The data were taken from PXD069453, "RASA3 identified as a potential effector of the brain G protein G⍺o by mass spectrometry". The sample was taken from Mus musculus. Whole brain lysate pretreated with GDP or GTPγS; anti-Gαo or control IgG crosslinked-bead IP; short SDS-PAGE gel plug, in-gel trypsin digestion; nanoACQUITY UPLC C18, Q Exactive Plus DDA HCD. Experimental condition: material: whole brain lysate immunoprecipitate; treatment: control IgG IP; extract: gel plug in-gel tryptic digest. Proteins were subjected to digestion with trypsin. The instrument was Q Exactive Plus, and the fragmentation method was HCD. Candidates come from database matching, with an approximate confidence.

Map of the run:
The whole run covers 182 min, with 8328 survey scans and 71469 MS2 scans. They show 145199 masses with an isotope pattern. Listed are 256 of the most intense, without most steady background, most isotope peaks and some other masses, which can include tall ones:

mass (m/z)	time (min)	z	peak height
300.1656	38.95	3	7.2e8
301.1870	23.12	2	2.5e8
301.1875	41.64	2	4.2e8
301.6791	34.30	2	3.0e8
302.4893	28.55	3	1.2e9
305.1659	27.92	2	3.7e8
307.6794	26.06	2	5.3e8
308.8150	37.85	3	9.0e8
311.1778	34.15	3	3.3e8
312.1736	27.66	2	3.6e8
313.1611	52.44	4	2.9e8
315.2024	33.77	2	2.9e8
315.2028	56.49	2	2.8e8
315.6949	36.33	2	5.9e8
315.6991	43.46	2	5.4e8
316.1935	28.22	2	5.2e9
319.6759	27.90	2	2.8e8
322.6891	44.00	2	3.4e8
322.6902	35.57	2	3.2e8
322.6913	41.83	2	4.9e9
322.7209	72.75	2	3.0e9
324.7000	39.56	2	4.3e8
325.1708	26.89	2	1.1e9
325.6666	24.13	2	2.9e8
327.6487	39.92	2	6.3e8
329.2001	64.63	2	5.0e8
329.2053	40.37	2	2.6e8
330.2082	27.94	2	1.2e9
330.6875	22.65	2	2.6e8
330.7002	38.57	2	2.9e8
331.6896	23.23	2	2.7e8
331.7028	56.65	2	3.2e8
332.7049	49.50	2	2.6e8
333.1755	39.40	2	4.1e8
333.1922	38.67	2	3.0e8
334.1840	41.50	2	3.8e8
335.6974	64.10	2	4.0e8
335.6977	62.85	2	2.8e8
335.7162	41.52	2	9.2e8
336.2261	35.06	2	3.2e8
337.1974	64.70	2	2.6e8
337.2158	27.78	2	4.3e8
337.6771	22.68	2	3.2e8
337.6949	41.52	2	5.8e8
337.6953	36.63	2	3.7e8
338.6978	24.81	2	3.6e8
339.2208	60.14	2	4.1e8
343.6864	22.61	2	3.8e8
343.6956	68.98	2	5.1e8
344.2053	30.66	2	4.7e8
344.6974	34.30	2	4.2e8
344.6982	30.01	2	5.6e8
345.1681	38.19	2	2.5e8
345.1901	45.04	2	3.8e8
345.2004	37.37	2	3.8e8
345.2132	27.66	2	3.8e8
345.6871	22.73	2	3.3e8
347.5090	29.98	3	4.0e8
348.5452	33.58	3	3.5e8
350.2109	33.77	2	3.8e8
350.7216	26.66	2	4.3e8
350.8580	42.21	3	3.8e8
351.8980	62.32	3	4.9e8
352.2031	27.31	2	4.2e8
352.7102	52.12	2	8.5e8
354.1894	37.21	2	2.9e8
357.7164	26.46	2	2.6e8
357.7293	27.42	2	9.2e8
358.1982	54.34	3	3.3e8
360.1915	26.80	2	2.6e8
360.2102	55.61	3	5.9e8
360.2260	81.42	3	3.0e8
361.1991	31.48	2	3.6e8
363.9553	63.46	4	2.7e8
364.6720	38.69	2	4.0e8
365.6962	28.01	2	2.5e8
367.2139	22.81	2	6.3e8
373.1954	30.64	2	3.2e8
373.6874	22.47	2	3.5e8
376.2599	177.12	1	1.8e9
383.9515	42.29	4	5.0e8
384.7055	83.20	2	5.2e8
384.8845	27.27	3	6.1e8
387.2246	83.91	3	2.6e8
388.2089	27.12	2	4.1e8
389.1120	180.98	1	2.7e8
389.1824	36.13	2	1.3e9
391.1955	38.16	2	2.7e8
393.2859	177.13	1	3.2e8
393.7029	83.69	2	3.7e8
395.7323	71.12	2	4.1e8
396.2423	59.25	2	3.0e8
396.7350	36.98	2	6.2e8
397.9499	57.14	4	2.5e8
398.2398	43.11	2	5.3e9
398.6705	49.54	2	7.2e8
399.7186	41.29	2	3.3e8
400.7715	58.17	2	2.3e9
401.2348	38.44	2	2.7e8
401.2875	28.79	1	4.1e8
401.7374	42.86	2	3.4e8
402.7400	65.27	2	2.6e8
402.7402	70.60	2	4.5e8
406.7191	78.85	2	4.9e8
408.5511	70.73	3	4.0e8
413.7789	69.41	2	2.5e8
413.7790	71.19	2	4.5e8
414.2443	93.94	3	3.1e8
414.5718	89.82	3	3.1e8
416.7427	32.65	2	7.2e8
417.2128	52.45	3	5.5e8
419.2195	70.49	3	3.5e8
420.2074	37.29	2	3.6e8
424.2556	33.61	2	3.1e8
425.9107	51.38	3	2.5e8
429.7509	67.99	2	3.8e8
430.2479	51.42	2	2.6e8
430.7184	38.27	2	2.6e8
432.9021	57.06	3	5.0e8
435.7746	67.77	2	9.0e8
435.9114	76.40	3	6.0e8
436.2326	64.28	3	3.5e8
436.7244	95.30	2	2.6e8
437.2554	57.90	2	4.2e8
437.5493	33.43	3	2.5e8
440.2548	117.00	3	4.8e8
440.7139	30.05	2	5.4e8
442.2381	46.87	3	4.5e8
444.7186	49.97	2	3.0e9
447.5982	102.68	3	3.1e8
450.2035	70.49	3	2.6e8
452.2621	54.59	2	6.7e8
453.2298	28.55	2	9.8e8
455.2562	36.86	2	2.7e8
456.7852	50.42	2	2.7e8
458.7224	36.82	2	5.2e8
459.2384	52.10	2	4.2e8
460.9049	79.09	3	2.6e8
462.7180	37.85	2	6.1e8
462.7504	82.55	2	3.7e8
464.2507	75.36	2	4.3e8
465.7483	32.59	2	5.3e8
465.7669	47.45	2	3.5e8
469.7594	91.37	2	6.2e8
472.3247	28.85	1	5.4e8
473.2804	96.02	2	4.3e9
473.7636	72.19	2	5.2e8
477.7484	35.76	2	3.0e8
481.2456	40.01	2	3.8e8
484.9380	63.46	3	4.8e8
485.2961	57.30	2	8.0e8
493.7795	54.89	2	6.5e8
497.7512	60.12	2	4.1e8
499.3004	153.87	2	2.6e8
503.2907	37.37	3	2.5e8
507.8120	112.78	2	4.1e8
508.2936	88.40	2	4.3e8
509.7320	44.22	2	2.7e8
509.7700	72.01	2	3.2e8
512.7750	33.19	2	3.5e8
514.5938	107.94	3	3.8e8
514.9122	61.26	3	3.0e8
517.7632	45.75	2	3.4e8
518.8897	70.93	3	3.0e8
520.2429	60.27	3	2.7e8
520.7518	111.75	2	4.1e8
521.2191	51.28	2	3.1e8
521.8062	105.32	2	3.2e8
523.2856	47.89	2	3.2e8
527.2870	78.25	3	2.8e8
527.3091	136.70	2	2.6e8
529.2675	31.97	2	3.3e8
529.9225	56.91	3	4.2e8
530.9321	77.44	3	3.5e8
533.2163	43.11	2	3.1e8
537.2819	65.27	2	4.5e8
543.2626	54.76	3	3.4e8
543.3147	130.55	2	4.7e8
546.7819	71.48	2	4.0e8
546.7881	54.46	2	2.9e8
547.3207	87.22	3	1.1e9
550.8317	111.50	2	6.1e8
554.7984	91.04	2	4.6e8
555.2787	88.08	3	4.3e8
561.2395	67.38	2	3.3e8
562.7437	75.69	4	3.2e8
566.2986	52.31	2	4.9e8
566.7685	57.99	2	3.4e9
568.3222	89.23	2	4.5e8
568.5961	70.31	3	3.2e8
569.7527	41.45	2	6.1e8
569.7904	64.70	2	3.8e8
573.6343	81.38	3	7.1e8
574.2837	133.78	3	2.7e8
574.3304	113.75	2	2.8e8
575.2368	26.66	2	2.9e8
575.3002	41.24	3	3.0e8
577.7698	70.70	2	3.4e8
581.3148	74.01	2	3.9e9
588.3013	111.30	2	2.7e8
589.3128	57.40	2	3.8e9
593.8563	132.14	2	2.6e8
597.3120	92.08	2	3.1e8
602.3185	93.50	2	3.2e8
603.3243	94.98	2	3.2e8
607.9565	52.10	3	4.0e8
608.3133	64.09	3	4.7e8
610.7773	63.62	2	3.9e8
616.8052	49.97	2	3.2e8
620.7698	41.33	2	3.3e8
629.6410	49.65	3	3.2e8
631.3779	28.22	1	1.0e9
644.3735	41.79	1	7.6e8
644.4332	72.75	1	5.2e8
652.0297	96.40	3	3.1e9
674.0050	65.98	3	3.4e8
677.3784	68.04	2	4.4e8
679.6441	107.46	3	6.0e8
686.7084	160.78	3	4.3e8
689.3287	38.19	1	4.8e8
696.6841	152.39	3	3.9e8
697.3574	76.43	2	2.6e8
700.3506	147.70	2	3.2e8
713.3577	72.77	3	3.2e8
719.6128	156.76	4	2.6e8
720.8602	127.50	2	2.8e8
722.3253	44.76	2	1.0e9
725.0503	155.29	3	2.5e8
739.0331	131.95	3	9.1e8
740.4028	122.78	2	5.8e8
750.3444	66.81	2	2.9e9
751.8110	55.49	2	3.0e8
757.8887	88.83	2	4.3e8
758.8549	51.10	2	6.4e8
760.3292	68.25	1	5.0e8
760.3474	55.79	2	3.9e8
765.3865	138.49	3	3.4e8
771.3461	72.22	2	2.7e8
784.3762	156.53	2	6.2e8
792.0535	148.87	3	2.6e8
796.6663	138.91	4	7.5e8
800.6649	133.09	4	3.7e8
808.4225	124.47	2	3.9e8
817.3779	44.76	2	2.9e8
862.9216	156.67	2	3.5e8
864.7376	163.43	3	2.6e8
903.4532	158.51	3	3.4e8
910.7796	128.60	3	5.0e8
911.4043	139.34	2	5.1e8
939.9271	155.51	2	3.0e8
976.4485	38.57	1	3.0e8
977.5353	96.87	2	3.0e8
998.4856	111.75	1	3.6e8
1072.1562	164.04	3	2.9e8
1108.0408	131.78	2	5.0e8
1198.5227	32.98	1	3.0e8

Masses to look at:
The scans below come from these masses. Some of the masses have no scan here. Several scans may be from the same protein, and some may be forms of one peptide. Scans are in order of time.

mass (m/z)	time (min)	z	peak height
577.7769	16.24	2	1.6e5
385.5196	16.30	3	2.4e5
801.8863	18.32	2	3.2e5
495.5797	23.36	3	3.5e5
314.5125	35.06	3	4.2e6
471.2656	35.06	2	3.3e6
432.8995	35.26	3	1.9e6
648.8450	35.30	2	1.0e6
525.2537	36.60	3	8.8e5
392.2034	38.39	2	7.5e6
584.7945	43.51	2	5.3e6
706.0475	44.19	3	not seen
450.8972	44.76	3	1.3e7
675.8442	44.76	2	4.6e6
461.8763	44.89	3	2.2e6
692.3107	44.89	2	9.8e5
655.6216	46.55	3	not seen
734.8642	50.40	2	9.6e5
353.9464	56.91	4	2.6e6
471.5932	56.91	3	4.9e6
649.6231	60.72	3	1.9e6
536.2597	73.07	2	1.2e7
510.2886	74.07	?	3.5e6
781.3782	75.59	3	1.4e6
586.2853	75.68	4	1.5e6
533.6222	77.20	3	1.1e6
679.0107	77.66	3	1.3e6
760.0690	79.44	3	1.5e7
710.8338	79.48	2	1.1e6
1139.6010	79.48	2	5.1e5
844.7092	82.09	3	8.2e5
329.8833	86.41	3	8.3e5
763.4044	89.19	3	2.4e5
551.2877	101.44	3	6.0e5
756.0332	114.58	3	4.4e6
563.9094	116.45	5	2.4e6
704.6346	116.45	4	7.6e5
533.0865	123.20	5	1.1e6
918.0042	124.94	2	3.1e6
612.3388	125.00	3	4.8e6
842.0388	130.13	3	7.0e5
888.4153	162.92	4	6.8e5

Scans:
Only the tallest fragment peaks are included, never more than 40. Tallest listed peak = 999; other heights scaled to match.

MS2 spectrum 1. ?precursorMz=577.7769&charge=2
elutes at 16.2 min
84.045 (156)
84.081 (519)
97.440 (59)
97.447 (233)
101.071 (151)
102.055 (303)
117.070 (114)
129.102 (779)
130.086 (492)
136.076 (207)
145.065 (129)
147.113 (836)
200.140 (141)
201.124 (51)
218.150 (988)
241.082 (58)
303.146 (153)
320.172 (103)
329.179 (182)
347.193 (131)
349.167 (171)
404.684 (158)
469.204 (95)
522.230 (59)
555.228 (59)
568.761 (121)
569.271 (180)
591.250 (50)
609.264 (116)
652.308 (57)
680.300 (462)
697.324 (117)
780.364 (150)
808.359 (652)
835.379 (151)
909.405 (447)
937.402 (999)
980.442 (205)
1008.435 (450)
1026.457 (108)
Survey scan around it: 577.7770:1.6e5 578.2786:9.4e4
Candidates, best first:
* YRDSSAQEAK (0.99)
Peak annotations: 84.045 -> immonium E-H2O, 84.081 -> immonium K-NH3, 101.071 -> immonium Q, 102.055 -> immonium E, 129.102 -> y(1)-H2O, 130.086 -> y(1)-NH3, 136.076 -> immonium Y, 147.113 -> y(1), 200.140 -> y(2)-H2O, 201.124 -> y(2)-NH3, 218.150 -> y(2), 303.146 -> b(2)-NH3, 320.172 -> b(2), 329.179 -> y(3)-H2O, 347.193 -> y(3), 404.684 -> b(7)(2+), 469.204 -> b(8)(2+), 522.230 -> b(4), 591.250 -> b(5)-H2O, 609.264 -> b(5), 652.308 -> a(6), 680.300 -> b(6), 780.364 -> a(7), 808.359 -> b(7), 835.379 -> y(8), 909.405 -> a(8), 937.402 -> b(8), 980.442 -> a(9), 1008.435 -> b(9)

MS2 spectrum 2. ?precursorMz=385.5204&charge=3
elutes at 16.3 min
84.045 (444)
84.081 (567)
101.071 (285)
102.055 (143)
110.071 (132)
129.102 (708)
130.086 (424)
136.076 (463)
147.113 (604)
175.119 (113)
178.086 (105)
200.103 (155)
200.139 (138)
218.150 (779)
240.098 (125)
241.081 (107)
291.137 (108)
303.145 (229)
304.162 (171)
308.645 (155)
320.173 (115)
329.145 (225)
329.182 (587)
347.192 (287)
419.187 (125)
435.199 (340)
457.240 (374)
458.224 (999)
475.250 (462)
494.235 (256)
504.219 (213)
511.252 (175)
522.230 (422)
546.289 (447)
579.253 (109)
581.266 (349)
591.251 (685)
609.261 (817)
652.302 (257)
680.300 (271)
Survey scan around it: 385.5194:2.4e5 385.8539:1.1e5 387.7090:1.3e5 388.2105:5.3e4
The same neutral mass as scan 1, in a different charge state and at about the same time. The peaks in common include scan 1's b(2), b(4), b(5), b(6), y(1), y(2) and y(3).
Candidates, best first:
* YRDSSAQEAK (0.99)
Peak annotations: 84.045 -> immonium E-H2O, 84.081 -> immonium K-NH3, 101.071 -> immonium Q, 102.055 -> immonium E, 129.102 -> y(1)-H2O, 130.086 -> y(1)-NH3, 136.076 -> immonium Y, 147.113 -> y(1), 200.103 -> int AQ, 200.139 -> y(2)-H2O, 218.150 -> y(2), 303.145 -> b(2)-NH3, 320.173 -> b(2), 329.145 -> int AQE, 329.182 -> y(3)-H2O, 347.192 -> y(3), 435.199 -> b(3), 457.240 -> y(4)-H2O, 458.224 -> y(4)-NH3, 475.250 -> y(4), 494.235 -> a(4), 504.219 -> b(4)-H2O, 522.230 -> b(4), 546.289 -> y(5), 581.266 -> a(5), 591.251 -> b(5)-H2O, 609.261 -> b(5), 652.302 -> a(6), 680.300 -> b(6)

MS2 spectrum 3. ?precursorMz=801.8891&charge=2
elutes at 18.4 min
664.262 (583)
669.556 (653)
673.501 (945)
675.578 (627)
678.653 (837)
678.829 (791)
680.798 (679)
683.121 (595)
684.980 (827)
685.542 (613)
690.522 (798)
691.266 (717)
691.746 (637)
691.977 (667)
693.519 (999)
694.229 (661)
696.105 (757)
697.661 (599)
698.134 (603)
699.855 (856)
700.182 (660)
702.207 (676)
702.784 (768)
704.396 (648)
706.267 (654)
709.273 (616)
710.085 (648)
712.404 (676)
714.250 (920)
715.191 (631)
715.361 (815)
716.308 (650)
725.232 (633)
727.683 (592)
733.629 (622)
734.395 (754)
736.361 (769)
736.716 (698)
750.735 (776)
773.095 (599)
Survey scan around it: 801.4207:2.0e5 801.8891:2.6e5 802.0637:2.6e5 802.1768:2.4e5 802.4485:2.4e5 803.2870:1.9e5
Candidates, best first: not identified

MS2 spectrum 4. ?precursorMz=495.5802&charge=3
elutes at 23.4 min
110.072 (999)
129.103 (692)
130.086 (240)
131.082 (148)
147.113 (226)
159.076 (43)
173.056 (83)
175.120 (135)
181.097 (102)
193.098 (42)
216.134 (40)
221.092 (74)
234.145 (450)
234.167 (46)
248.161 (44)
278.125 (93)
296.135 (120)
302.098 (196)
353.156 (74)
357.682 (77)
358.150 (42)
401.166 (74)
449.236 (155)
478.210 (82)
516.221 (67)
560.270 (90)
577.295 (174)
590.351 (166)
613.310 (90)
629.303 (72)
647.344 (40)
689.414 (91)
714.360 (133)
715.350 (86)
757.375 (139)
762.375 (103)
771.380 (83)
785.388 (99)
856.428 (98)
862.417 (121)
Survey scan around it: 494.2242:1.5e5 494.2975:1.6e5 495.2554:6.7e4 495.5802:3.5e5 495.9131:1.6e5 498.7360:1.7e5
Candidates, best first:
* SAHGYIAAHQSNTK (0.99)
Peak annotations: 110.072 -> immonium H, 129.103 -> y(1)-H2O, 130.086 -> y(1)-NH3, 131.082 -> a(2), 147.113 -> y(1), 159.076 -> b(2), 193.098 -> int GY-CO, 221.092 -> int GY, 248.161 -> y(2), 278.125 -> b(3)-H2O, 296.135 -> b(3), 353.156 -> b(4), 357.682 -> y(6)(2+), 358.150 -> int HGY, 449.236 -> y(4), 516.221 -> b(5), 560.270 -> y(5)-NH3, 577.295 -> y(5), 629.303 -> b(6), 714.360 -> y(6), 771.380 -> b(8), 785.388 -> y(7), 856.428 -> y(8)

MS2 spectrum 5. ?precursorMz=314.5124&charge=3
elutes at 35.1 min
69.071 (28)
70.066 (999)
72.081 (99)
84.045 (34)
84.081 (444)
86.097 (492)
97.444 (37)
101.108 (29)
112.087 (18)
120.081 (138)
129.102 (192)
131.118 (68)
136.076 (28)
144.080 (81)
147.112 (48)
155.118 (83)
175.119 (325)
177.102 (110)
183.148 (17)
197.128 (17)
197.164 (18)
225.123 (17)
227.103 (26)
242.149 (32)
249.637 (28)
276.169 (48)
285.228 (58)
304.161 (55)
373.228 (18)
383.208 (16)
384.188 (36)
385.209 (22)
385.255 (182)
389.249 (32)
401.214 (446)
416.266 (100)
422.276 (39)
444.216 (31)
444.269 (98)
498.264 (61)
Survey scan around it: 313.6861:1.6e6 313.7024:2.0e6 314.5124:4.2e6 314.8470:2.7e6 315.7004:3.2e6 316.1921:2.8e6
Candidates, best first:
* KIMAPPER (0.99)
Peak annotations: 70.066 -> immonium P, 84.045 -> immonium E-H2O, 84.081 -> immonium K-NH3, 86.097 -> immonium L/I, 101.108 -> a(1), 112.087 -> immonium R-NH3, 175.119 -> y(1), 227.103 -> int PE, 249.637 -> y(4)(2+), 304.161 -> y(2), 373.228 -> b(3), 384.188 -> y(3)-NH3, 401.214 -> y(3), 498.264 -> y(4)

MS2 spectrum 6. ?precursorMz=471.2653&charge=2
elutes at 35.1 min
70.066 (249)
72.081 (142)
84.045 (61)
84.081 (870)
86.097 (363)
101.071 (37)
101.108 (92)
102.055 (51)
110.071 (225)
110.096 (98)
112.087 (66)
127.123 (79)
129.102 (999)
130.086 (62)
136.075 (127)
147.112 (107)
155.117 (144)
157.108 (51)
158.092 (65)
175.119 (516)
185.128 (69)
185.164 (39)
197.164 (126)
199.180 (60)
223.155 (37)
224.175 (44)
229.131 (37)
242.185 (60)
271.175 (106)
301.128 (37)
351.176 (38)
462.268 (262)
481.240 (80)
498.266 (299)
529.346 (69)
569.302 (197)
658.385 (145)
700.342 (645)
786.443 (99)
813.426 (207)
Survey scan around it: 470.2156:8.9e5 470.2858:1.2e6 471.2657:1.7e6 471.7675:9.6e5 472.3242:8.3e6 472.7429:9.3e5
Candidates, best first:
* KIMAPPER (0.99)
Peak annotations: 70.066 -> immonium P, 84.045 -> immonium E-H2O, 84.081 -> immonium K-NH3, 86.097 -> immonium L/I, 101.108 -> a(1), 102.055 -> immonium E, 112.087 -> immonium R-NH3, 157.108 -> y(1)-H2O, 158.092 -> y(1)-NH3, 175.119 -> y(1), 224.175 -> b(2)-H2O, 242.185 -> b(2), 481.240 -> y(4)-NH3, 498.266 -> y(4), 569.302 -> y(5), 700.342 -> y(6), 813.426 -> y(7)

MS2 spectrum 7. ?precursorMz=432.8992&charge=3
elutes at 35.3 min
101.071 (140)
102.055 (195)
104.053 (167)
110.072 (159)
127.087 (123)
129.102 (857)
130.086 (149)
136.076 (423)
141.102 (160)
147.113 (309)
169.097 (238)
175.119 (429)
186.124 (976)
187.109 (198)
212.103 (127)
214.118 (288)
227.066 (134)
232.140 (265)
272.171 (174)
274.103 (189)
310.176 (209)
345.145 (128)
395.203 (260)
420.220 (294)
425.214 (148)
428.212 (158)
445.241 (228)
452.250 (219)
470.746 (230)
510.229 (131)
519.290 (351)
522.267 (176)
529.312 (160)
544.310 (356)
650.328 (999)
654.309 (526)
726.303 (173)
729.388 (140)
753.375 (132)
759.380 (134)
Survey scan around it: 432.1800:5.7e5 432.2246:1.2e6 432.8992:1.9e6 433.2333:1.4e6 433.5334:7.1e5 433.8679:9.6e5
Candidates, best first:
* KSTQVVSDAAYK (0.99)
Peak annotations: 101.071 -> immonium Q, 129.102 -> y(1)-H2O, 130.086 -> y(1)-NH3, 136.076 -> immonium Y, 147.113 -> y(1), 214.118 -> b(4)-H2O(2+), 274.103 -> int SDA, 310.176 -> y(2), 428.212 -> b(4)-NH3, 445.241 -> b(4), 452.250 -> y(4), 544.310 -> b(5), 654.309 -> y(6), 753.375 -> y(7)

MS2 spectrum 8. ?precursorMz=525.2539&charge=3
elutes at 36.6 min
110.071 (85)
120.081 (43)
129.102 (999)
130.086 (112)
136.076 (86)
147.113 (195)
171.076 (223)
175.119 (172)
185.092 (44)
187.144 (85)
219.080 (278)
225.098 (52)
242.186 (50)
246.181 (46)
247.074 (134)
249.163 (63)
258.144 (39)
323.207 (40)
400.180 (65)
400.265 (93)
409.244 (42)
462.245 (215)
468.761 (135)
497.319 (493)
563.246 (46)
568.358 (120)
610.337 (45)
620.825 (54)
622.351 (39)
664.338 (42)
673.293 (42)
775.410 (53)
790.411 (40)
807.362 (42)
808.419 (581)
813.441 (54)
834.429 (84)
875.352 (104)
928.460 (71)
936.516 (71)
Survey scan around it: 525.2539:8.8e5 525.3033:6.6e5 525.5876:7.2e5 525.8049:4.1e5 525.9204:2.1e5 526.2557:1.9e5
Candidates, best first:
* DMSPSKDNMAPPKR (0.99)
Peak annotations: 175.119 -> y(1), 219.080 -> a(2), 247.074 -> b(2), 249.163 -> y(4)(2+), 323.207 -> int PPK, 400.265 -> y(3), 497.319 -> y(4), 568.358 -> y(5), 620.825 -> y(11)(2+), 664.338 -> y(12)(2+), 673.293 -> int PSKDNM, 813.441 -> y(7), 875.352 -> b(8), 928.460 -> y(8)

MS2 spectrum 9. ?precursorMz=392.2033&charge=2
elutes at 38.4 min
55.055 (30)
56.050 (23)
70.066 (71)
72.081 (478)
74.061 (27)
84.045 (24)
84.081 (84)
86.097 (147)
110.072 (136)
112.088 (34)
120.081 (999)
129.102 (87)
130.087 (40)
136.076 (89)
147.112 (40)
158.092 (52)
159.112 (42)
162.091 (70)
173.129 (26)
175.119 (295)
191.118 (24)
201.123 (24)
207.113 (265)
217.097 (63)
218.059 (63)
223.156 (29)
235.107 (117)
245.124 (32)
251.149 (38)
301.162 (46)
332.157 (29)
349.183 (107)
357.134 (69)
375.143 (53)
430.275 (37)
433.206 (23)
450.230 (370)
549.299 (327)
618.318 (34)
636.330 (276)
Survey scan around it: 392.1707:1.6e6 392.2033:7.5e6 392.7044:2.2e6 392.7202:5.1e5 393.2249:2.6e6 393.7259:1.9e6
Candidates, best first:
* FSVTSSR (0.99)
Peak annotations: 72.081 -> immonium V, 74.061 -> immonium T, 112.088 -> immonium R-NH3, 120.081 -> immonium F, 158.092 -> y(1)-NH3, 173.129 -> int VT-CO, 175.119 -> y(1), 201.123 -> int VT, 207.113 -> a(2), 217.097 -> b(2)-H2O, 235.107 -> b(2), 245.124 -> y(2)-NH3, 332.157 -> y(3)-NH3, 349.183 -> y(3), 433.206 -> y(4)-NH3, 450.230 -> y(4), 549.299 -> y(5), 618.318 -> y(6)-H2O, 636.330 -> y(6)

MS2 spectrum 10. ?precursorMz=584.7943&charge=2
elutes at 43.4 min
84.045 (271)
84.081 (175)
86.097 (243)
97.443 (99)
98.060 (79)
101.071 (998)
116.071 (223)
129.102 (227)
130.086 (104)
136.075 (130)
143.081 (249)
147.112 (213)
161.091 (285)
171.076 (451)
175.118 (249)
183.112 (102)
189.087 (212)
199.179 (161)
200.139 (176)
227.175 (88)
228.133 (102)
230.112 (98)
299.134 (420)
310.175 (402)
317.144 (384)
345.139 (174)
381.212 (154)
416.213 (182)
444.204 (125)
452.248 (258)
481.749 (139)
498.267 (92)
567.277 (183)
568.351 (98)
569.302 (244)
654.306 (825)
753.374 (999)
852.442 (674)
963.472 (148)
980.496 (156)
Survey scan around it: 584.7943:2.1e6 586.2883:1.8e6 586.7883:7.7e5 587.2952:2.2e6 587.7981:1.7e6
Against scan 7, the neutral mass is about 128.10 Da lighter. The peaks in common include scan 7's y(1), y(2), y(4), y(6) and y(7). Moved by the same mass: scan 7's b(4) to 317.144 (b(3) here), b(5) to 416.213 (b(4) here).
Candidates, best first:
* STQVVSDAAYK (0.99)
Peak annotations: 84.045 -> immonium Q-NH3, 84.081 -> immonium K-NH3, 101.071 -> immonium Q, 129.102 -> y(1)-H2O, 130.086 -> y(1)-NH3, 136.075 -> immonium Y, 143.081 -> int AA, 147.112 -> y(1), 161.091 -> a(2), 171.076 -> b(2)-H2O, 189.087 -> b(2), 200.139 -> int QV-CO, 228.133 -> int QV, 230.112 -> int TQ, 299.134 -> b(3)-H2O, 310.175 -> y(2), 317.144 -> b(3), 345.139 -> int SDAA, 381.212 -> y(3), 416.213 -> b(4), 452.248 -> y(4), 481.749 -> y(9)-H2O(2+), 567.277 -> y(5), 654.306 -> y(6), 753.374 -> y(7), 852.442 -> y(8), 963.472 -> y(9)-NH3, 980.496 -> y(9)

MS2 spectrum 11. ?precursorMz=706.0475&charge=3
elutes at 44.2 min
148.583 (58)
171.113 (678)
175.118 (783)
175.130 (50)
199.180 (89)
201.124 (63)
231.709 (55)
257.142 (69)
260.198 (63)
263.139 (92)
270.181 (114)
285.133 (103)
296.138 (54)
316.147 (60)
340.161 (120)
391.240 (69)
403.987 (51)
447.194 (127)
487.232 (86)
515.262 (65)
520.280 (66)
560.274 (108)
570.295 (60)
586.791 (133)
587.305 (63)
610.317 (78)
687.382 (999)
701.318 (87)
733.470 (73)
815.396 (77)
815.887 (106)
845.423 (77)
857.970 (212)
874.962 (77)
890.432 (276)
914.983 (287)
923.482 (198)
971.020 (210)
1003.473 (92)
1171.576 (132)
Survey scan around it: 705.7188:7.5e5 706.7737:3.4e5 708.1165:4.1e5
Candidates, best first:
* AVVPPARPRPTQAATSGGPER selected as M+1 (0.90)
Peak annotations: 171.113 -> b(2), 175.118 -> y(1), 270.181 -> b(3), 487.232 -> y(10)(2+), 515.262 -> y(5), 845.423 -> y(9), 857.970 -> b(18)(2+), 874.962 -> y(17)(2+), 914.983 -> y(18)-NH3(2+), 923.482 -> y(18)(2+), 971.020 -> b(20)(2+), 1171.576 -> y(12)

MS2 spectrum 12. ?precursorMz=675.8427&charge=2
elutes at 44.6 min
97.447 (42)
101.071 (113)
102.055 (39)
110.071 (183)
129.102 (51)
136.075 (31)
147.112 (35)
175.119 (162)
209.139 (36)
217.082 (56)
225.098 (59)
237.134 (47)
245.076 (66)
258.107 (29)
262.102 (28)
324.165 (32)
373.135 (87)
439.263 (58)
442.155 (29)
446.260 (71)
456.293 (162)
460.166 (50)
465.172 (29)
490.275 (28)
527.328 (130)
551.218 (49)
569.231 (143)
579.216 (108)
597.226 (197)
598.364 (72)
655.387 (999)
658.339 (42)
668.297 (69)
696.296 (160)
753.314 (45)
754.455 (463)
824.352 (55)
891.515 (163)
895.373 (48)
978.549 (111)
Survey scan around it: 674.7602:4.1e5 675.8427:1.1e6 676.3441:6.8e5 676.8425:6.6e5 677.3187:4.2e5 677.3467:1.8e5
Candidates, best first:
* DEQSHVGAAPALR (0.99)
Peak annotations: 101.071 -> immonium Q, 102.055 -> immonium E, 110.071 -> immonium H, 175.119 -> y(1), 209.139 -> int HV-CO, 217.082 -> a(2), 225.098 -> int SH, 237.134 -> int HV, 245.076 -> b(2), 258.107 -> int EQ, 324.165 -> int SHV, 373.135 -> b(3), 439.263 -> y(4)-NH3, 442.155 -> b(4)-H2O, 446.260 -> y(9)(2+), 456.293 -> y(4), 460.166 -> b(4), 527.328 -> y(5), 569.231 -> a(5), 579.216 -> b(5)-H2O, 597.226 -> b(5), 598.364 -> y(6), 655.387 -> y(7), 668.297 -> a(6), 696.296 -> b(6), 753.314 -> b(7), 754.455 -> y(8), 824.352 -> b(8), 891.515 -> y(9), 978.549 -> y(10)

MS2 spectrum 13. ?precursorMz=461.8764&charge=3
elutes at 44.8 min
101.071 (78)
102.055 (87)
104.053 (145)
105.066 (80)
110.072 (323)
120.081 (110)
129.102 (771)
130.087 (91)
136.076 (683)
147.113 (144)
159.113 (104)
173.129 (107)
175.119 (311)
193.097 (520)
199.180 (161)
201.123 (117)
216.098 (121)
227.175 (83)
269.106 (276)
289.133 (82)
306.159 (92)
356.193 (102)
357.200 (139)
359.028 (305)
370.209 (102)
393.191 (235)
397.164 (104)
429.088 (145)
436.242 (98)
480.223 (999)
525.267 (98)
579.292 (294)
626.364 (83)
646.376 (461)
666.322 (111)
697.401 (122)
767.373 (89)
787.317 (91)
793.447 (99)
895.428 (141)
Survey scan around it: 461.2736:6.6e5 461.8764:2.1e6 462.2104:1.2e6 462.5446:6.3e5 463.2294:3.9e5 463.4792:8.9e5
Candidates, best first:
* GYMHQTSVSSMR (0.99)
Peak annotations: 101.071 -> immonium Q, 104.053 -> immonium M, 110.072 -> immonium H, 136.076 -> immonium Y, 175.119 -> y(1), 193.097 -> a(2), 269.106 -> int MH, 289.133 -> y(2)-NH3, 306.159 -> y(2), 393.191 -> y(3), 397.164 -> int MHQ, 480.223 -> y(4), 579.292 -> y(5), 666.322 -> y(6), 767.373 -> y(7), 787.317 -> b(7)-H2O, 895.428 -> y(8)

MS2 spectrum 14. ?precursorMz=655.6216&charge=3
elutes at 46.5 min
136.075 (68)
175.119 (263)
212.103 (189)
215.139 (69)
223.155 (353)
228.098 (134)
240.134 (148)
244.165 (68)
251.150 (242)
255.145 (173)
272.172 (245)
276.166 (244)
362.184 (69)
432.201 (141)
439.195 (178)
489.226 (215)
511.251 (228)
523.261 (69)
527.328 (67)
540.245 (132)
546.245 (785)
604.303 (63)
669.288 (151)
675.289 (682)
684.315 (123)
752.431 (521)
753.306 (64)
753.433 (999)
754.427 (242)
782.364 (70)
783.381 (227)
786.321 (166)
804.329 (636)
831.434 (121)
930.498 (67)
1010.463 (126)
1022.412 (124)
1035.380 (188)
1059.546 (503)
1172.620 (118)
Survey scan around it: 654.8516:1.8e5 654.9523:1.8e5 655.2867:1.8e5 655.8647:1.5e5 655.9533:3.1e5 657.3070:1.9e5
Candidates, best first:
* LQHSM(+15.99)AVSASMEEGGC(+57.02)PR selected as M+2 (0.99)
Peak annotations: 175.119 -> y(1), 255.145 -> y(2)-NH3, 272.172 -> y(2), 362.184 -> b(3)-NH3, 432.201 -> y(3), 489.226 -> y(4), 546.245 -> y(5), 675.289 -> y(6), 684.315 -> b(6), 783.381 -> b(7), 786.321 -> y(7)-H2O, 804.329 -> y(7), 1010.463 -> b(10)-H2O, 1022.412 -> y(9)

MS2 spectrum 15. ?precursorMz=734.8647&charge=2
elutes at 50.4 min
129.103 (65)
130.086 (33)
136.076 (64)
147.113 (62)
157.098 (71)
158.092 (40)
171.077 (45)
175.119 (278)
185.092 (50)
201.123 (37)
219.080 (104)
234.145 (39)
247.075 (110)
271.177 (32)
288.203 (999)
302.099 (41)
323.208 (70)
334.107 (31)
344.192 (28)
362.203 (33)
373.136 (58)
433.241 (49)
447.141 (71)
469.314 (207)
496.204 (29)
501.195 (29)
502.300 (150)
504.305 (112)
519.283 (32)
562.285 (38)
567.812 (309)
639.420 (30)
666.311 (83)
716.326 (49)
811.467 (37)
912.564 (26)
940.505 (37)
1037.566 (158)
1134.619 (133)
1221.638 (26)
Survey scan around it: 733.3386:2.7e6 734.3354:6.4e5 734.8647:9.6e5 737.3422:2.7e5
Candidates, best first:
* DMSPPEGDVAPPKK selected as M+1 (0.99)
Peak annotations: 129.103 -> y(1)-H2O, 130.086 -> y(1)-NH3, 147.113 -> y(1), 219.080 -> a(2), 247.075 -> b(2), 302.099 -> int EGD, 323.208 -> int PPK, 334.107 -> b(3), 469.314 -> y(4), 496.204 -> int PPEGD, 519.283 -> y(10)(2+), 567.812 -> y(11)(2+), 639.420 -> y(6), 811.467 -> y(8), 940.505 -> y(9), 1037.566 -> y(10), 1134.619 -> y(11)

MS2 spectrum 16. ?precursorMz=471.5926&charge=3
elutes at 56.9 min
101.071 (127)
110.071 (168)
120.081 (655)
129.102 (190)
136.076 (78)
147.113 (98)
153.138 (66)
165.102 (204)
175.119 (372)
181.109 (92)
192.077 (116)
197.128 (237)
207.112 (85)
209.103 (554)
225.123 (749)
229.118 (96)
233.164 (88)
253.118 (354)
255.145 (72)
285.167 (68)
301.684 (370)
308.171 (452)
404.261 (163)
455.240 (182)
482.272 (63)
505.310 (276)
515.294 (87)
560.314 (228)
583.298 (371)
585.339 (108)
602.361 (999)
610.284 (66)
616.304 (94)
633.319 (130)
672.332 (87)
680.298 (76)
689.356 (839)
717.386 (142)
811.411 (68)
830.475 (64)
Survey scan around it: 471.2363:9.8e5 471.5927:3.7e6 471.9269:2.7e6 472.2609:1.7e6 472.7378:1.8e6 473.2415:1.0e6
Candidates, best first:
* AHVFQIDPTTKR (0.99)
Peak annotations: 101.071 -> immonium Q, 110.071 -> immonium H, 120.081 -> immonium F, 175.119 -> y(1), 181.109 -> a(2), 209.103 -> b(2), 229.118 -> int ID, 301.684 -> y(5)(2+), 308.171 -> b(3), 404.261 -> y(3), 455.240 -> b(4), 505.310 -> y(4), 583.298 -> b(5), 585.339 -> y(5)-NH3, 602.361 -> y(5), 717.386 -> y(6), 811.411 -> b(7), 830.475 -> y(7)

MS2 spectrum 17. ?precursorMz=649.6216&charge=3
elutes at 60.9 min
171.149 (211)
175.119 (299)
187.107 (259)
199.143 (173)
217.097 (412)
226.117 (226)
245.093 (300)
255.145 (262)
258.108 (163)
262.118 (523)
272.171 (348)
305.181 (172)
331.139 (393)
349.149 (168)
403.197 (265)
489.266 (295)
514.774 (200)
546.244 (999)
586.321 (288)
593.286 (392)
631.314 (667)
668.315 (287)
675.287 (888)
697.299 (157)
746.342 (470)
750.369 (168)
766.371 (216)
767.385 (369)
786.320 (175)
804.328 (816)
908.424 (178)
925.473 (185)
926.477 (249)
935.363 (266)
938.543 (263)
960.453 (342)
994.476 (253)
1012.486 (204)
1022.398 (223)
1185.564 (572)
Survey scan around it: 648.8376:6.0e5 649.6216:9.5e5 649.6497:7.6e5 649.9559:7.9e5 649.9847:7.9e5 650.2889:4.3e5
Candidates, best first:
* LQHSMAVSASMEEGGC(+57.02)PR (0.99)
Peak annotations: 175.119 -> y(1), 187.107 -> int VS, 255.145 -> y(2)-NH3, 272.171 -> y(2), 546.244 -> y(5), 668.315 -> b(6), 675.287 -> y(6), 767.385 -> b(7), 786.320 -> y(7)-H2O, 804.328 -> y(7), 908.424 -> b(9)-NH3, 935.363 -> y(8), 994.476 -> b(10)-H2O, 1012.486 -> b(10), 1022.398 -> y(9)
Likely also present: FNSVVTNPQGHYNPSTGK, 3+, precursor 649.65. Ions: 262.118 -> b(2), 305.181 -> y(3), 349.149 -> b(3), 489.266 -> y(5), 766.371 -> y(7), 960.453 -> y(9), 1185.564 -> y(11)

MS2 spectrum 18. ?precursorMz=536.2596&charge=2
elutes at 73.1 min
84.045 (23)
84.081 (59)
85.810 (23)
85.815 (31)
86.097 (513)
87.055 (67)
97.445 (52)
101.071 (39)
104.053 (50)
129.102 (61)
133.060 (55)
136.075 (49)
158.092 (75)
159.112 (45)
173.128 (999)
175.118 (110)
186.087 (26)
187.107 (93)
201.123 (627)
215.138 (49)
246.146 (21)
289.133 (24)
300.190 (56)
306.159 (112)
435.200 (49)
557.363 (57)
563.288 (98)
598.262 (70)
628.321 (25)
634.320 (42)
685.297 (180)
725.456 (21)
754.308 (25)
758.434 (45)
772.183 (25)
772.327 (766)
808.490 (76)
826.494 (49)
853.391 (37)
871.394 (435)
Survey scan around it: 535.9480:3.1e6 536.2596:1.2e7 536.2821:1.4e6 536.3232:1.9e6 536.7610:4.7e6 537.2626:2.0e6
Candidates, best first:
* SLVSSYEMR (0.99)
Peak annotations: 84.045 -> immonium E-H2O, 86.097 -> immonium L/I, 104.053 -> immonium M, 136.075 -> immonium Y, 158.092 -> y(1)-NH3, 159.112 -> int VS-CO, 173.128 -> a(2), 175.118 -> y(1), 187.107 -> int VS, 201.123 -> b(2), 289.133 -> y(2)-NH3, 300.190 -> b(3), 306.159 -> y(2), 435.200 -> y(3), 598.262 -> y(4), 685.297 -> y(5), 772.327 -> y(6), 853.391 -> y(7)-H2O, 871.394 -> y(7)

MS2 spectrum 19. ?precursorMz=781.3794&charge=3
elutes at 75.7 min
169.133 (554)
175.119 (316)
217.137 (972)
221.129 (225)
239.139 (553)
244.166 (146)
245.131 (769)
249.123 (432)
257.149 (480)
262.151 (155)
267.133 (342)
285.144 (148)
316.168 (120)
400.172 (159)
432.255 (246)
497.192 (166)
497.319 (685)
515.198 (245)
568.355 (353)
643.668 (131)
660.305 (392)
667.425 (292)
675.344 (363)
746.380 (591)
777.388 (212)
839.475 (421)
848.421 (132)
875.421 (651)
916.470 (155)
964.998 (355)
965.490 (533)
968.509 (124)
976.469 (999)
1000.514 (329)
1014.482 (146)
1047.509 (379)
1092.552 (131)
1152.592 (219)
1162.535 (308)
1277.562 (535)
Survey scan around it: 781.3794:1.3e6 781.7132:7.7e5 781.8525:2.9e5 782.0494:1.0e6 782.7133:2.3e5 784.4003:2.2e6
Candidates, best first:
* IMAPPERDLS(+79.97)PSEGDVAPPKR (0.90)
Peak annotations: 175.119 -> y(1), 217.137 -> a(2), 245.131 -> b(2), 316.168 -> b(3), 497.319 -> y(4), 568.355 -> y(5), 660.305 -> y(12)(2+), 667.425 -> y(6), 839.475 -> y(8), 916.470 -> y(17)-H3PO4(2+), 964.998 -> y(18)-H3PO4(2+), 968.509 -> y(9), 1000.514 -> y(19)-H3PO4(2+), 1092.552 -> b(10)-H3PO4, 1152.592 -> y(11)

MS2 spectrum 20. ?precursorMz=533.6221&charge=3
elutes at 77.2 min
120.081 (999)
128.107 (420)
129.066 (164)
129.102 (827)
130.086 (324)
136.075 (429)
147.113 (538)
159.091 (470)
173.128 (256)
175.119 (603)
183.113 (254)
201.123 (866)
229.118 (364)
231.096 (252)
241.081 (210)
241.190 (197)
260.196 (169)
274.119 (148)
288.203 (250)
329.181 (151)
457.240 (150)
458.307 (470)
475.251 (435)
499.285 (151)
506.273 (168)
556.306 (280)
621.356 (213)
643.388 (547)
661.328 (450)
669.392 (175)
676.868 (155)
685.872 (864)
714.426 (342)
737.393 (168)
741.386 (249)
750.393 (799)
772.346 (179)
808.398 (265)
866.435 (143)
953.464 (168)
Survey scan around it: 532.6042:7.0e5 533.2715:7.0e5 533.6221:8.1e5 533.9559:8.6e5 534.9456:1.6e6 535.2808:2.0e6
Candidates, best first:
* VEEERELAGQGLLR (0.99)
Peak annotations: 129.066 -> int AG, 175.119 -> y(1), 201.123 -> a(2), 229.118 -> b(2), 288.203 -> y(2), 458.307 -> y(4), 621.356 -> y(11)(2+), 643.388 -> y(6), 676.868 -> y(12)-H2O(2+), 685.872 -> y(12)(2+), 714.426 -> y(7), 741.386 -> y(13)-H2O(2+), 750.393 -> y(13)(2+), 772.346 -> b(6)

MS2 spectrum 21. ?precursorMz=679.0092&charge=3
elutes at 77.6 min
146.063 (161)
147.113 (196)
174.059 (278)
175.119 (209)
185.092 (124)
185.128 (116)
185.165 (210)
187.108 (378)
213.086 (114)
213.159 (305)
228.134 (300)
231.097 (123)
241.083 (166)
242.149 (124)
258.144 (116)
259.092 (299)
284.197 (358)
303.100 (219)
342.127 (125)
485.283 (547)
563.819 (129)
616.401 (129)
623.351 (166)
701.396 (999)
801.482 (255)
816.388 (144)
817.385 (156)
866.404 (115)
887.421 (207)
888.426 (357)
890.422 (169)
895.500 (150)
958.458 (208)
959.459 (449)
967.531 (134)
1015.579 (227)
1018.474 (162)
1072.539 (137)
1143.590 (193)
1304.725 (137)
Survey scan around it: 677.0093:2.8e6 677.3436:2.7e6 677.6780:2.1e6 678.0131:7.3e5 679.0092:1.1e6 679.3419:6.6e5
Candidates, best first:
* (+42.01)-MEETTPPLQAGSKPHLEK (0.90)
Peak annotations: 146.063 -> a(1), 147.113 -> y(1), 174.059 -> b(1), 258.144 -> y(2)-H2O, 303.100 -> b(2), 623.351 -> y(5), 701.396 -> y(13)(2+), 895.500 -> y(8), 1304.725 -> y(12)

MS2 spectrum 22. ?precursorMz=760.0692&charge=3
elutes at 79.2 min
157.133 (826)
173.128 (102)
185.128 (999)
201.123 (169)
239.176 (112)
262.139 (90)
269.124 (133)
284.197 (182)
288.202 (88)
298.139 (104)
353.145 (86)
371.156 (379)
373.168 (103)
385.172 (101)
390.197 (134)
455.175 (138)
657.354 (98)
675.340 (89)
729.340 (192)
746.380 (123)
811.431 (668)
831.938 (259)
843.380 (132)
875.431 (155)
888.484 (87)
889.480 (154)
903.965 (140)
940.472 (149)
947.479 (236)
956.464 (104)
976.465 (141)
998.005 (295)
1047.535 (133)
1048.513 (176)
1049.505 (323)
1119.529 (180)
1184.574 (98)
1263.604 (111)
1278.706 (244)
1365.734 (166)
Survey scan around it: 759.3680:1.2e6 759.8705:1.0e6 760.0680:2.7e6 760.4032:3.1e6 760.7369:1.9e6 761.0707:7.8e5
Candidates, best first:
* ALVTSGSPAESPLKEPGPAVQDK (0.99)
Peak annotations: 157.133 -> a(2), 173.128 -> int VT-CO, 185.128 -> b(2), 201.123 -> int VT, 262.139 -> y(2), 284.197 -> b(3), 298.139 -> int PAE, 373.168 -> y(3)-NH3, 385.172 -> int SPAE, 390.197 -> y(3), 657.354 -> y(6), 811.431 -> y(8), 831.938 -> y(16)(2+), 903.965 -> y(18)(2+), 940.472 -> y(9), 947.479 -> y(19)(2+), 998.005 -> y(20)(2+), 1047.535 -> y(21)(2+), 1278.706 -> y(12), 1365.734 -> y(13)

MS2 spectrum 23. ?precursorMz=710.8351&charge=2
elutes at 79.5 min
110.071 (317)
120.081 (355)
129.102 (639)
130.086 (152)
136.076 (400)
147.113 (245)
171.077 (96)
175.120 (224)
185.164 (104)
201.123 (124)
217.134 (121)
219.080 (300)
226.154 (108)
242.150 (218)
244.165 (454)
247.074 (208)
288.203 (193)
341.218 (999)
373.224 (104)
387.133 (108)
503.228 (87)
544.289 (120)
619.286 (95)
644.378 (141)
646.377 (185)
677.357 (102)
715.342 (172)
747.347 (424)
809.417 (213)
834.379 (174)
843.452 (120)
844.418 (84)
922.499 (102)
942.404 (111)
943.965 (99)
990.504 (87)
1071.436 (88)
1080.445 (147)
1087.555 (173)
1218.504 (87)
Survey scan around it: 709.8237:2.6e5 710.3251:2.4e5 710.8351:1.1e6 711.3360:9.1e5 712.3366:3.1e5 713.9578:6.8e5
Candidates, best first:
* DMSPFKGDMAPPK (0.99)
Peak annotations: 120.081 -> immonium F, 129.102 -> y(1)-H2O, 130.086 -> y(1)-NH3, 147.113 -> y(1), 219.080 -> a(2), 226.154 -> y(2)-H2O, 244.165 -> y(2), 247.074 -> b(2), 341.218 -> y(3), 373.224 -> int PFK, 544.289 -> y(10)(2+), 715.342 -> y(7), 990.504 -> y(9), 1080.445 -> b(10), 1087.555 -> y(10)

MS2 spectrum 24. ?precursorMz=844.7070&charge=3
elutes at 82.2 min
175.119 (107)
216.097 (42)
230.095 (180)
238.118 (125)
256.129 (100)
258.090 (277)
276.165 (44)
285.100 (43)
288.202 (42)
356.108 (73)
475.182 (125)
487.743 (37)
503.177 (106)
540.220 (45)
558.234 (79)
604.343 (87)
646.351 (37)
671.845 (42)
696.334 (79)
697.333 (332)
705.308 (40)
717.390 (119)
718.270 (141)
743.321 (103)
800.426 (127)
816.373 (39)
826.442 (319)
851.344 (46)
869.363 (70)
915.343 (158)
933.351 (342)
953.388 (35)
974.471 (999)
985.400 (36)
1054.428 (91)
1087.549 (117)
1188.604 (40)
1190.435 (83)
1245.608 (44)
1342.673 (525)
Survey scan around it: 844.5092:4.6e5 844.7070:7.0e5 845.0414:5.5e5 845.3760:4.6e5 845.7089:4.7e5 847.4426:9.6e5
Candidates, best first:
* M(+15.99)HSSVC(+57.02)SQPC(+57.02)PGTLPC(+57.02)ALQETR (0.99)
Peak annotations: 175.119 -> y(1), 216.097 -> int SQ, 230.095 -> int PC(+57.02)-CO, 238.118 -> int PGT-H2O, 256.129 -> int PGT, 258.090 -> int PC(+57.02), 276.165 -> y(2), 285.100 -> b(2), 487.743 -> y(8)(2+), 540.220 -> b(5)-H2O, 558.234 -> b(5), 646.351 -> y(5), 671.845 -> y(12)(2+), 717.390 -> y(6), 718.270 -> b(6), 915.343 -> b(8)-H2O, 933.351 -> b(8), 974.471 -> y(8), 1087.549 -> y(9), 1188.604 -> y(10), 1190.435 -> b(10), 1245.608 -> y(11), 1342.673 -> y(12)

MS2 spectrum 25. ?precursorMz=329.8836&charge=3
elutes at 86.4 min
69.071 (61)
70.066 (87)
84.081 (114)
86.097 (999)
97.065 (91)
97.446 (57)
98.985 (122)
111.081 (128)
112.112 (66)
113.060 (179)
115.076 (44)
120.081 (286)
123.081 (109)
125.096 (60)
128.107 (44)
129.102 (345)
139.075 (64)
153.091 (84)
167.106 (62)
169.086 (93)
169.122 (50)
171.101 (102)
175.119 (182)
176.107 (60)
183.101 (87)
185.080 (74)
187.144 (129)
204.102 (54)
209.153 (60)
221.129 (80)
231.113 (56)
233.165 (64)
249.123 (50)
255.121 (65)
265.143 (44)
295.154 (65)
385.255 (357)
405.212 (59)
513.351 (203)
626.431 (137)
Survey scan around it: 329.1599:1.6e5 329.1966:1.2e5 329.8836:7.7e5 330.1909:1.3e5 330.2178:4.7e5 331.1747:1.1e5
Candidates, best first:
* IFTLKPLR (0.99)
Peak annotations: 70.066 -> immonium P, 84.081 -> immonium K-NH3, 86.097 -> immonium L/I, 120.081 -> immonium F, 175.119 -> y(1), 221.129 -> int FT-CO, 231.113 -> int FT-H2O, 233.165 -> a(2), 249.123 -> int FT, 385.255 -> y(3), 513.351 -> y(4), 626.431 -> y(5)

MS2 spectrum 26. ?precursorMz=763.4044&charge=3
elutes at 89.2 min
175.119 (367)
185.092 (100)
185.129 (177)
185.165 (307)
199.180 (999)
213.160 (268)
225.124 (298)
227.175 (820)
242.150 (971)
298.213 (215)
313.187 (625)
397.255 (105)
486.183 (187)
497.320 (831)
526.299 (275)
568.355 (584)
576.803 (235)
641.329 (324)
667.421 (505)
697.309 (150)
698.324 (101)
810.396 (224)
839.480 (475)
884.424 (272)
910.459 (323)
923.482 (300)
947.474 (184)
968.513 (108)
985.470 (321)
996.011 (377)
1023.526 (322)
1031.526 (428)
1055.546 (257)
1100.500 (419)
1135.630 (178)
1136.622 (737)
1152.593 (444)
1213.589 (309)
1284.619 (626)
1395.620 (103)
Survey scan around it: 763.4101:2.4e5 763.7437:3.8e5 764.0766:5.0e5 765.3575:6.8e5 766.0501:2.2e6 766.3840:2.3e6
Candidates, best first:
* IIAPPERDMLPSEGDVAPPKR (0.99)
Peak annotations: 175.119 -> y(1), 185.092 -> int PS, 185.129 -> int IA, 199.180 -> a(2), 227.175 -> b(2), 298.213 -> b(3), 486.183 -> int PSEGD, 497.320 -> y(4), 568.355 -> y(5), 576.803 -> y(11)(2+), 667.421 -> y(6), 839.480 -> y(8), 947.474 -> y(17)(2+), 968.513 -> y(9), 996.011 -> y(18)(2+), 1023.526 -> b(9), 1031.526 -> y(19)(2+), 1055.546 -> y(10), 1136.622 -> b(10), 1152.593 -> y(11)

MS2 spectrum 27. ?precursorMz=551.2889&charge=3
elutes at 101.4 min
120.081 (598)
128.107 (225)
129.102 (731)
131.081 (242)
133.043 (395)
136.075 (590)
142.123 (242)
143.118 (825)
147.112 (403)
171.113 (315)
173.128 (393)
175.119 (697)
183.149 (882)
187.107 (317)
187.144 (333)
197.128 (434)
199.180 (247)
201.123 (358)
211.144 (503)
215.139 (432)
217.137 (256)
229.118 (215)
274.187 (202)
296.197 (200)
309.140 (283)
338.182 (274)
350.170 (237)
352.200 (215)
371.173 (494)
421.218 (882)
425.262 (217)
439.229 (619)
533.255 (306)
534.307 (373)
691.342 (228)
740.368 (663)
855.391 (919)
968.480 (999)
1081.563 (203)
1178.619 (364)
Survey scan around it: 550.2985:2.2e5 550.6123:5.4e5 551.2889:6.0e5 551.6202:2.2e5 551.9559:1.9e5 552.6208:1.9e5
Candidates, best first:
* LTVC(+57.02)PIIDGEEHLR (0.99)
Peak annotations: 133.043 -> immonium C(cam), 175.119 -> y(1), 187.144 -> a(2), 197.128 -> b(2)-H2O, 215.139 -> b(2), 296.197 -> b(3)-H2O, 371.173 -> int C(+57.02)PI, 425.262 -> y(3), 740.368 -> y(6), 855.391 -> y(7), 968.480 -> y(8), 1081.563 -> y(9), 1178.619 -> y(10)

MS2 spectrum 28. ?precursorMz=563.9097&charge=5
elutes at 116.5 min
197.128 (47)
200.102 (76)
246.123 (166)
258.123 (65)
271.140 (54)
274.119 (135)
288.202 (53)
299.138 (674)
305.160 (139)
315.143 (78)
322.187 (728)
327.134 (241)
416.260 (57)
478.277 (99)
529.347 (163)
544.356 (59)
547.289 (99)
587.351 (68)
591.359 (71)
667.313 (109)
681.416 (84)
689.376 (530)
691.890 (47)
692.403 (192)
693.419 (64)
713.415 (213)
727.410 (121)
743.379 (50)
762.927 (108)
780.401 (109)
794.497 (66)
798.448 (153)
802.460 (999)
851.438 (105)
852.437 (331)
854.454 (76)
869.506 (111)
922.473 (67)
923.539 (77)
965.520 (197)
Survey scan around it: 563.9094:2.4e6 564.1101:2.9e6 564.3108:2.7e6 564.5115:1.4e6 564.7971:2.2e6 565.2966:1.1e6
Candidates, best first:
* GISLSHQNLAAQAAATTEKELHQLKR (0.90)
Peak annotations: 544.356 -> y(4), 681.416 -> y(5), 691.890 -> y(11)(2+), 727.410 -> y(12)(2+), 762.927 -> y(13)(2+), 794.497 -> y(6), 798.448 -> y(14)(2+), 923.539 -> y(7)

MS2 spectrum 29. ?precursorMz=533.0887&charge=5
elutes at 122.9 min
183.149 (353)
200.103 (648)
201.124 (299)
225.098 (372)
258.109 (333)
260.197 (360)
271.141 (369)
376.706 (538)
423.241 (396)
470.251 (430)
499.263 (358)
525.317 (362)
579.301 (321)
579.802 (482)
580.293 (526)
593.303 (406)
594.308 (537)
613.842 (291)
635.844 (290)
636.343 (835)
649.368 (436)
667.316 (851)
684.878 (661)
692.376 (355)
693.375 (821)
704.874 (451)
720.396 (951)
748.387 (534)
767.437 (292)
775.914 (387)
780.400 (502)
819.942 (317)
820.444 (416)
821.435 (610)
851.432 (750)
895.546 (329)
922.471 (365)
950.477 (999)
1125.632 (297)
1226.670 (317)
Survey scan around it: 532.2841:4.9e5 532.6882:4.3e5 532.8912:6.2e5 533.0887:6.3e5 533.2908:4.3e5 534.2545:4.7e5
Candidates, best first:
* GISLSHQNLAAQAAATTEKELHQLK selected as M+2 (0.70)
* GISLSHQN(+0.98)LAAQAAATTEKELHQLK selected as M+1 (0.10)
The 1 Da shift has two readings: isotope or deamidation.
Peak annotations (top candidate): 260.197 -> y(2), 271.141 -> int AAQ, 525.317 -> y(4), 613.842 -> y(10)(2+), 649.368 -> y(11)(2+), 684.878 -> y(12)(2+), 720.396 -> y(13)(2+), 767.437 -> y(6), 775.914 -> y(14)-NH3(2+), 819.942 -> y(15)(2+), 820.444 -> y(15)(2+) iso1, 895.546 -> y(7), 1125.632 -> y(9), 1226.670 -> y(10)

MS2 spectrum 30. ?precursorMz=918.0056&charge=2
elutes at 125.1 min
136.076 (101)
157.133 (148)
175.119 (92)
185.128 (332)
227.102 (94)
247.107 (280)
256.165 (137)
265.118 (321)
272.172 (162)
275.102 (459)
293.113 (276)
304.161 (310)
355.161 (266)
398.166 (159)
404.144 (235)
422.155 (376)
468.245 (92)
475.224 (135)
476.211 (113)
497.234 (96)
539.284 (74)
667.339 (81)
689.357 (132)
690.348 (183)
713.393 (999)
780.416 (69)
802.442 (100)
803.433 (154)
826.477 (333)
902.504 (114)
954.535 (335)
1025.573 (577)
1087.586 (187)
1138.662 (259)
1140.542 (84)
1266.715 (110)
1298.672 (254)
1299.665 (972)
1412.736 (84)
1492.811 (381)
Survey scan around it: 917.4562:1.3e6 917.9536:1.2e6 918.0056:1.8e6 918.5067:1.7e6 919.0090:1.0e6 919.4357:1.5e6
Candidates, best first:
* ALASPEQLAQLPSSGLPR (0.99)
Peak annotations: 157.133 -> a(2), 175.119 -> y(1), 185.128 -> b(2), 256.165 -> b(3), 272.172 -> y(2), 355.161 -> int PEQ, 468.245 -> int PEQL, 539.284 -> int PEQLA, 667.339 -> int PEQLAQ, 713.393 -> y(7), 826.477 -> y(8), 954.535 -> y(9), 1025.573 -> y(10), 1138.662 -> y(11), 1266.715 -> y(12), 1492.811 -> y(14)

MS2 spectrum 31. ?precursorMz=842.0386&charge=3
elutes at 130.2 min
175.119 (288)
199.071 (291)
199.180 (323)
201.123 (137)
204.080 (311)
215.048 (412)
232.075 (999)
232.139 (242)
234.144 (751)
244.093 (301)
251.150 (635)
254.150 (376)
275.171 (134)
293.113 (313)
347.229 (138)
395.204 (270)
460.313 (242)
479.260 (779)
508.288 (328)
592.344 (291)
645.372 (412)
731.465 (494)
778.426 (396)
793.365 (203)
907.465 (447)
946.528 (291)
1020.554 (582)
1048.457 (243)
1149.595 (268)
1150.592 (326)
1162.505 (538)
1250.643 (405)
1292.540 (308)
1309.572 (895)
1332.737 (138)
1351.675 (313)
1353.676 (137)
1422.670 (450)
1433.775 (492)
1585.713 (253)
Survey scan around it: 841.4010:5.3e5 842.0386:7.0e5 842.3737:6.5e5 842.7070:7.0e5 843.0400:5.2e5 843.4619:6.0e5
Candidates, best first:
* AC(+57.02)LNSTYEYIFNNC(+57.02)HELYGR (0.99)
Peak annotations: 175.119 -> y(1), 204.080 -> a(2), 232.075 -> b(2), 232.139 -> y(2), 395.204 -> y(3), 508.288 -> y(4), 793.365 -> y(12)(2+), 1048.457 -> y(8), 1162.505 -> y(9), 1292.540 -> y(10)-NH3, 1309.572 -> y(10), 1422.670 -> y(11), 1585.713 -> y(12)

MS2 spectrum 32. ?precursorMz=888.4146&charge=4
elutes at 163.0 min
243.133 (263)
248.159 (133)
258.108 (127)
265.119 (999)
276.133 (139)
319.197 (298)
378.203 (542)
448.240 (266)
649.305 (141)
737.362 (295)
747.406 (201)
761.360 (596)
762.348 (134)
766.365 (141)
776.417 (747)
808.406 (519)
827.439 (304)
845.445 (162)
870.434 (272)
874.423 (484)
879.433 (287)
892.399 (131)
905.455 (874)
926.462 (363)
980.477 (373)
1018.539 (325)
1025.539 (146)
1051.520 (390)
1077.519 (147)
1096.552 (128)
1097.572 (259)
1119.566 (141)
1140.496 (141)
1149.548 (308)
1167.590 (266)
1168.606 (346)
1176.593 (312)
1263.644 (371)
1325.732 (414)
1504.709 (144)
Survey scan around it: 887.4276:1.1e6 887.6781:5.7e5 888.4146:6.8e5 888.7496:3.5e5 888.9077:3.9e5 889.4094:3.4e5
Candidates, best first: no confident match

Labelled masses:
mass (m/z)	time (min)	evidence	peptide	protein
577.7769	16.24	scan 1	YRDSSAQEAK	Cracdl
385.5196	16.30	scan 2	YRDSSAQEAK	Cracdl
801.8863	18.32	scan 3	unknown	-
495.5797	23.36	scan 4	SAHGYIAAHQSNTK	Pak3
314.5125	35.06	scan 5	KIMAPPER	Cracdl
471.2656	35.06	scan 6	KIMAPPER	Cracdl
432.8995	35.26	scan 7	KSTQVVSDAAYK	Nebl
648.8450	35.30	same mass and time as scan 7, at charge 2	KSTQVVSDAAYK	Nebl
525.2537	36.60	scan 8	DMSPSKDNMAPPKR	Cracdl
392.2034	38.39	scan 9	FSVTSSR	Cracdl
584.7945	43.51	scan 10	STQVVSDAAYK	Nebl
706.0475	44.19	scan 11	AVVPPARPRPTQAATSGGPER selected as M+1	Cracdl
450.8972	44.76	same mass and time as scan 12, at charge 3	DEQSHVGAAPALR	Cracdl
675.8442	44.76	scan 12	DEQSHVGAAPALR	Cracdl
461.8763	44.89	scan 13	GYMHQTSVSSMR	Nebl
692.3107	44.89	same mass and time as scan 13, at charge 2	GYMHQTSVSSMR	Nebl
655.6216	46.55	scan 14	LQHSM(+15.99)AVSASMEEGGC(+57.02)PR selected as M+2	Cracdl
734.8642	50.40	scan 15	DMSPPEGDVAPPKK selected as M+1	Cracdl
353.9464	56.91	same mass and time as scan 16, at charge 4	AHVFQIDPTTKR	Homer3
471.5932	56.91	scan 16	AHVFQIDPTTKR	Homer3
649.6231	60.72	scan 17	LQHSMAVSASMEEGGC(+57.02)PR	Cracdl
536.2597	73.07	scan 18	SLVSSYEMR	Tsc22d4
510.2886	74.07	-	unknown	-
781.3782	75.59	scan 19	IMAPPERDLS(+79.97)PSEGDVAPPKR	Cracdl
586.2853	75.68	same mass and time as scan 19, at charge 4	IMAPPERDLS(+79.97)PSEGDVAPPKR	Cracdl
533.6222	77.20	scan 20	VEEERELAGQGLLR	Phldb1
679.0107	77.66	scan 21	(+42.01)-MEETTPPLQAGSKPHLEK	Tpgs2
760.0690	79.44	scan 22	ALVTSGSPAESPLKEPGPAVQDK	Cracdl
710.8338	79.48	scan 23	DMSPFKGDMAPPK	Cracdl
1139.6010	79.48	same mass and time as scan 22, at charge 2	ALVTSGSPAESPLKEPGPAVQDK	Cracdl
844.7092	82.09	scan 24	M(+15.99)HSSVC(+57.02)SQPC(+57.02)PGTLPC(+57.02)ALQETR	Ablim2
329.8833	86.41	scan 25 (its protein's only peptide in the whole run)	IFTLKPLR	Seh1l (rests on one peptide)
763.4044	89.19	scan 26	IIAPPERDMLPSEGDVAPPKR	Cracdl
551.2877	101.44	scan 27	LTVC(+57.02)PIIDGEEHLR	Lrrc49
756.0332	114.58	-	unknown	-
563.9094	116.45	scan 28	GISLSHQNLAAQAAATTEKELHQLKR	a variant or close relative of Cracdl
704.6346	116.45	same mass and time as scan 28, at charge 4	GISLSHQNLAAQAAATTEKELHQLKR	a variant or close relative of Cracdl
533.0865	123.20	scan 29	GISLSHQNLAAQAAATTEKELHQLK selected as M+2 (uncertain)	a variant or close relative of Cracdl
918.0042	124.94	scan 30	ALASPEQLAQLPSSGLPR	Tsc22d4
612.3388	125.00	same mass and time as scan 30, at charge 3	ALASPEQLAQLPSSGLPR	Tsc22d4
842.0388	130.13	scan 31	AC(+57.02)LNSTYEYIFNNC(+57.02)HELYGR	Unc13a
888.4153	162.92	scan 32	unknown	-

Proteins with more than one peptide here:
- Scans 1, 2, 5, 6, 8, 9, 11, 12, 14, 15, 17, 19, 22, 23, 26, 28 and 29: 14 peptides of Capping protein inhibiting regulator of actin like (Cracdl, E9Q3M9) or of its close relatives.
- Scans 7, 10 and 13: 3 peptides of LIM zinc-binding domain-containing Nebulette (Nebl, Q9DC07). These scans cover residues 148-159 and 193-204 of its 270 residues.
- Scans 18 and 30: 2 peptides of Tsc22 domain family, member 4 (Tsc22d4, D3YZZ4). These scans cover residues 10-18 and 140-157 of its 168 residues.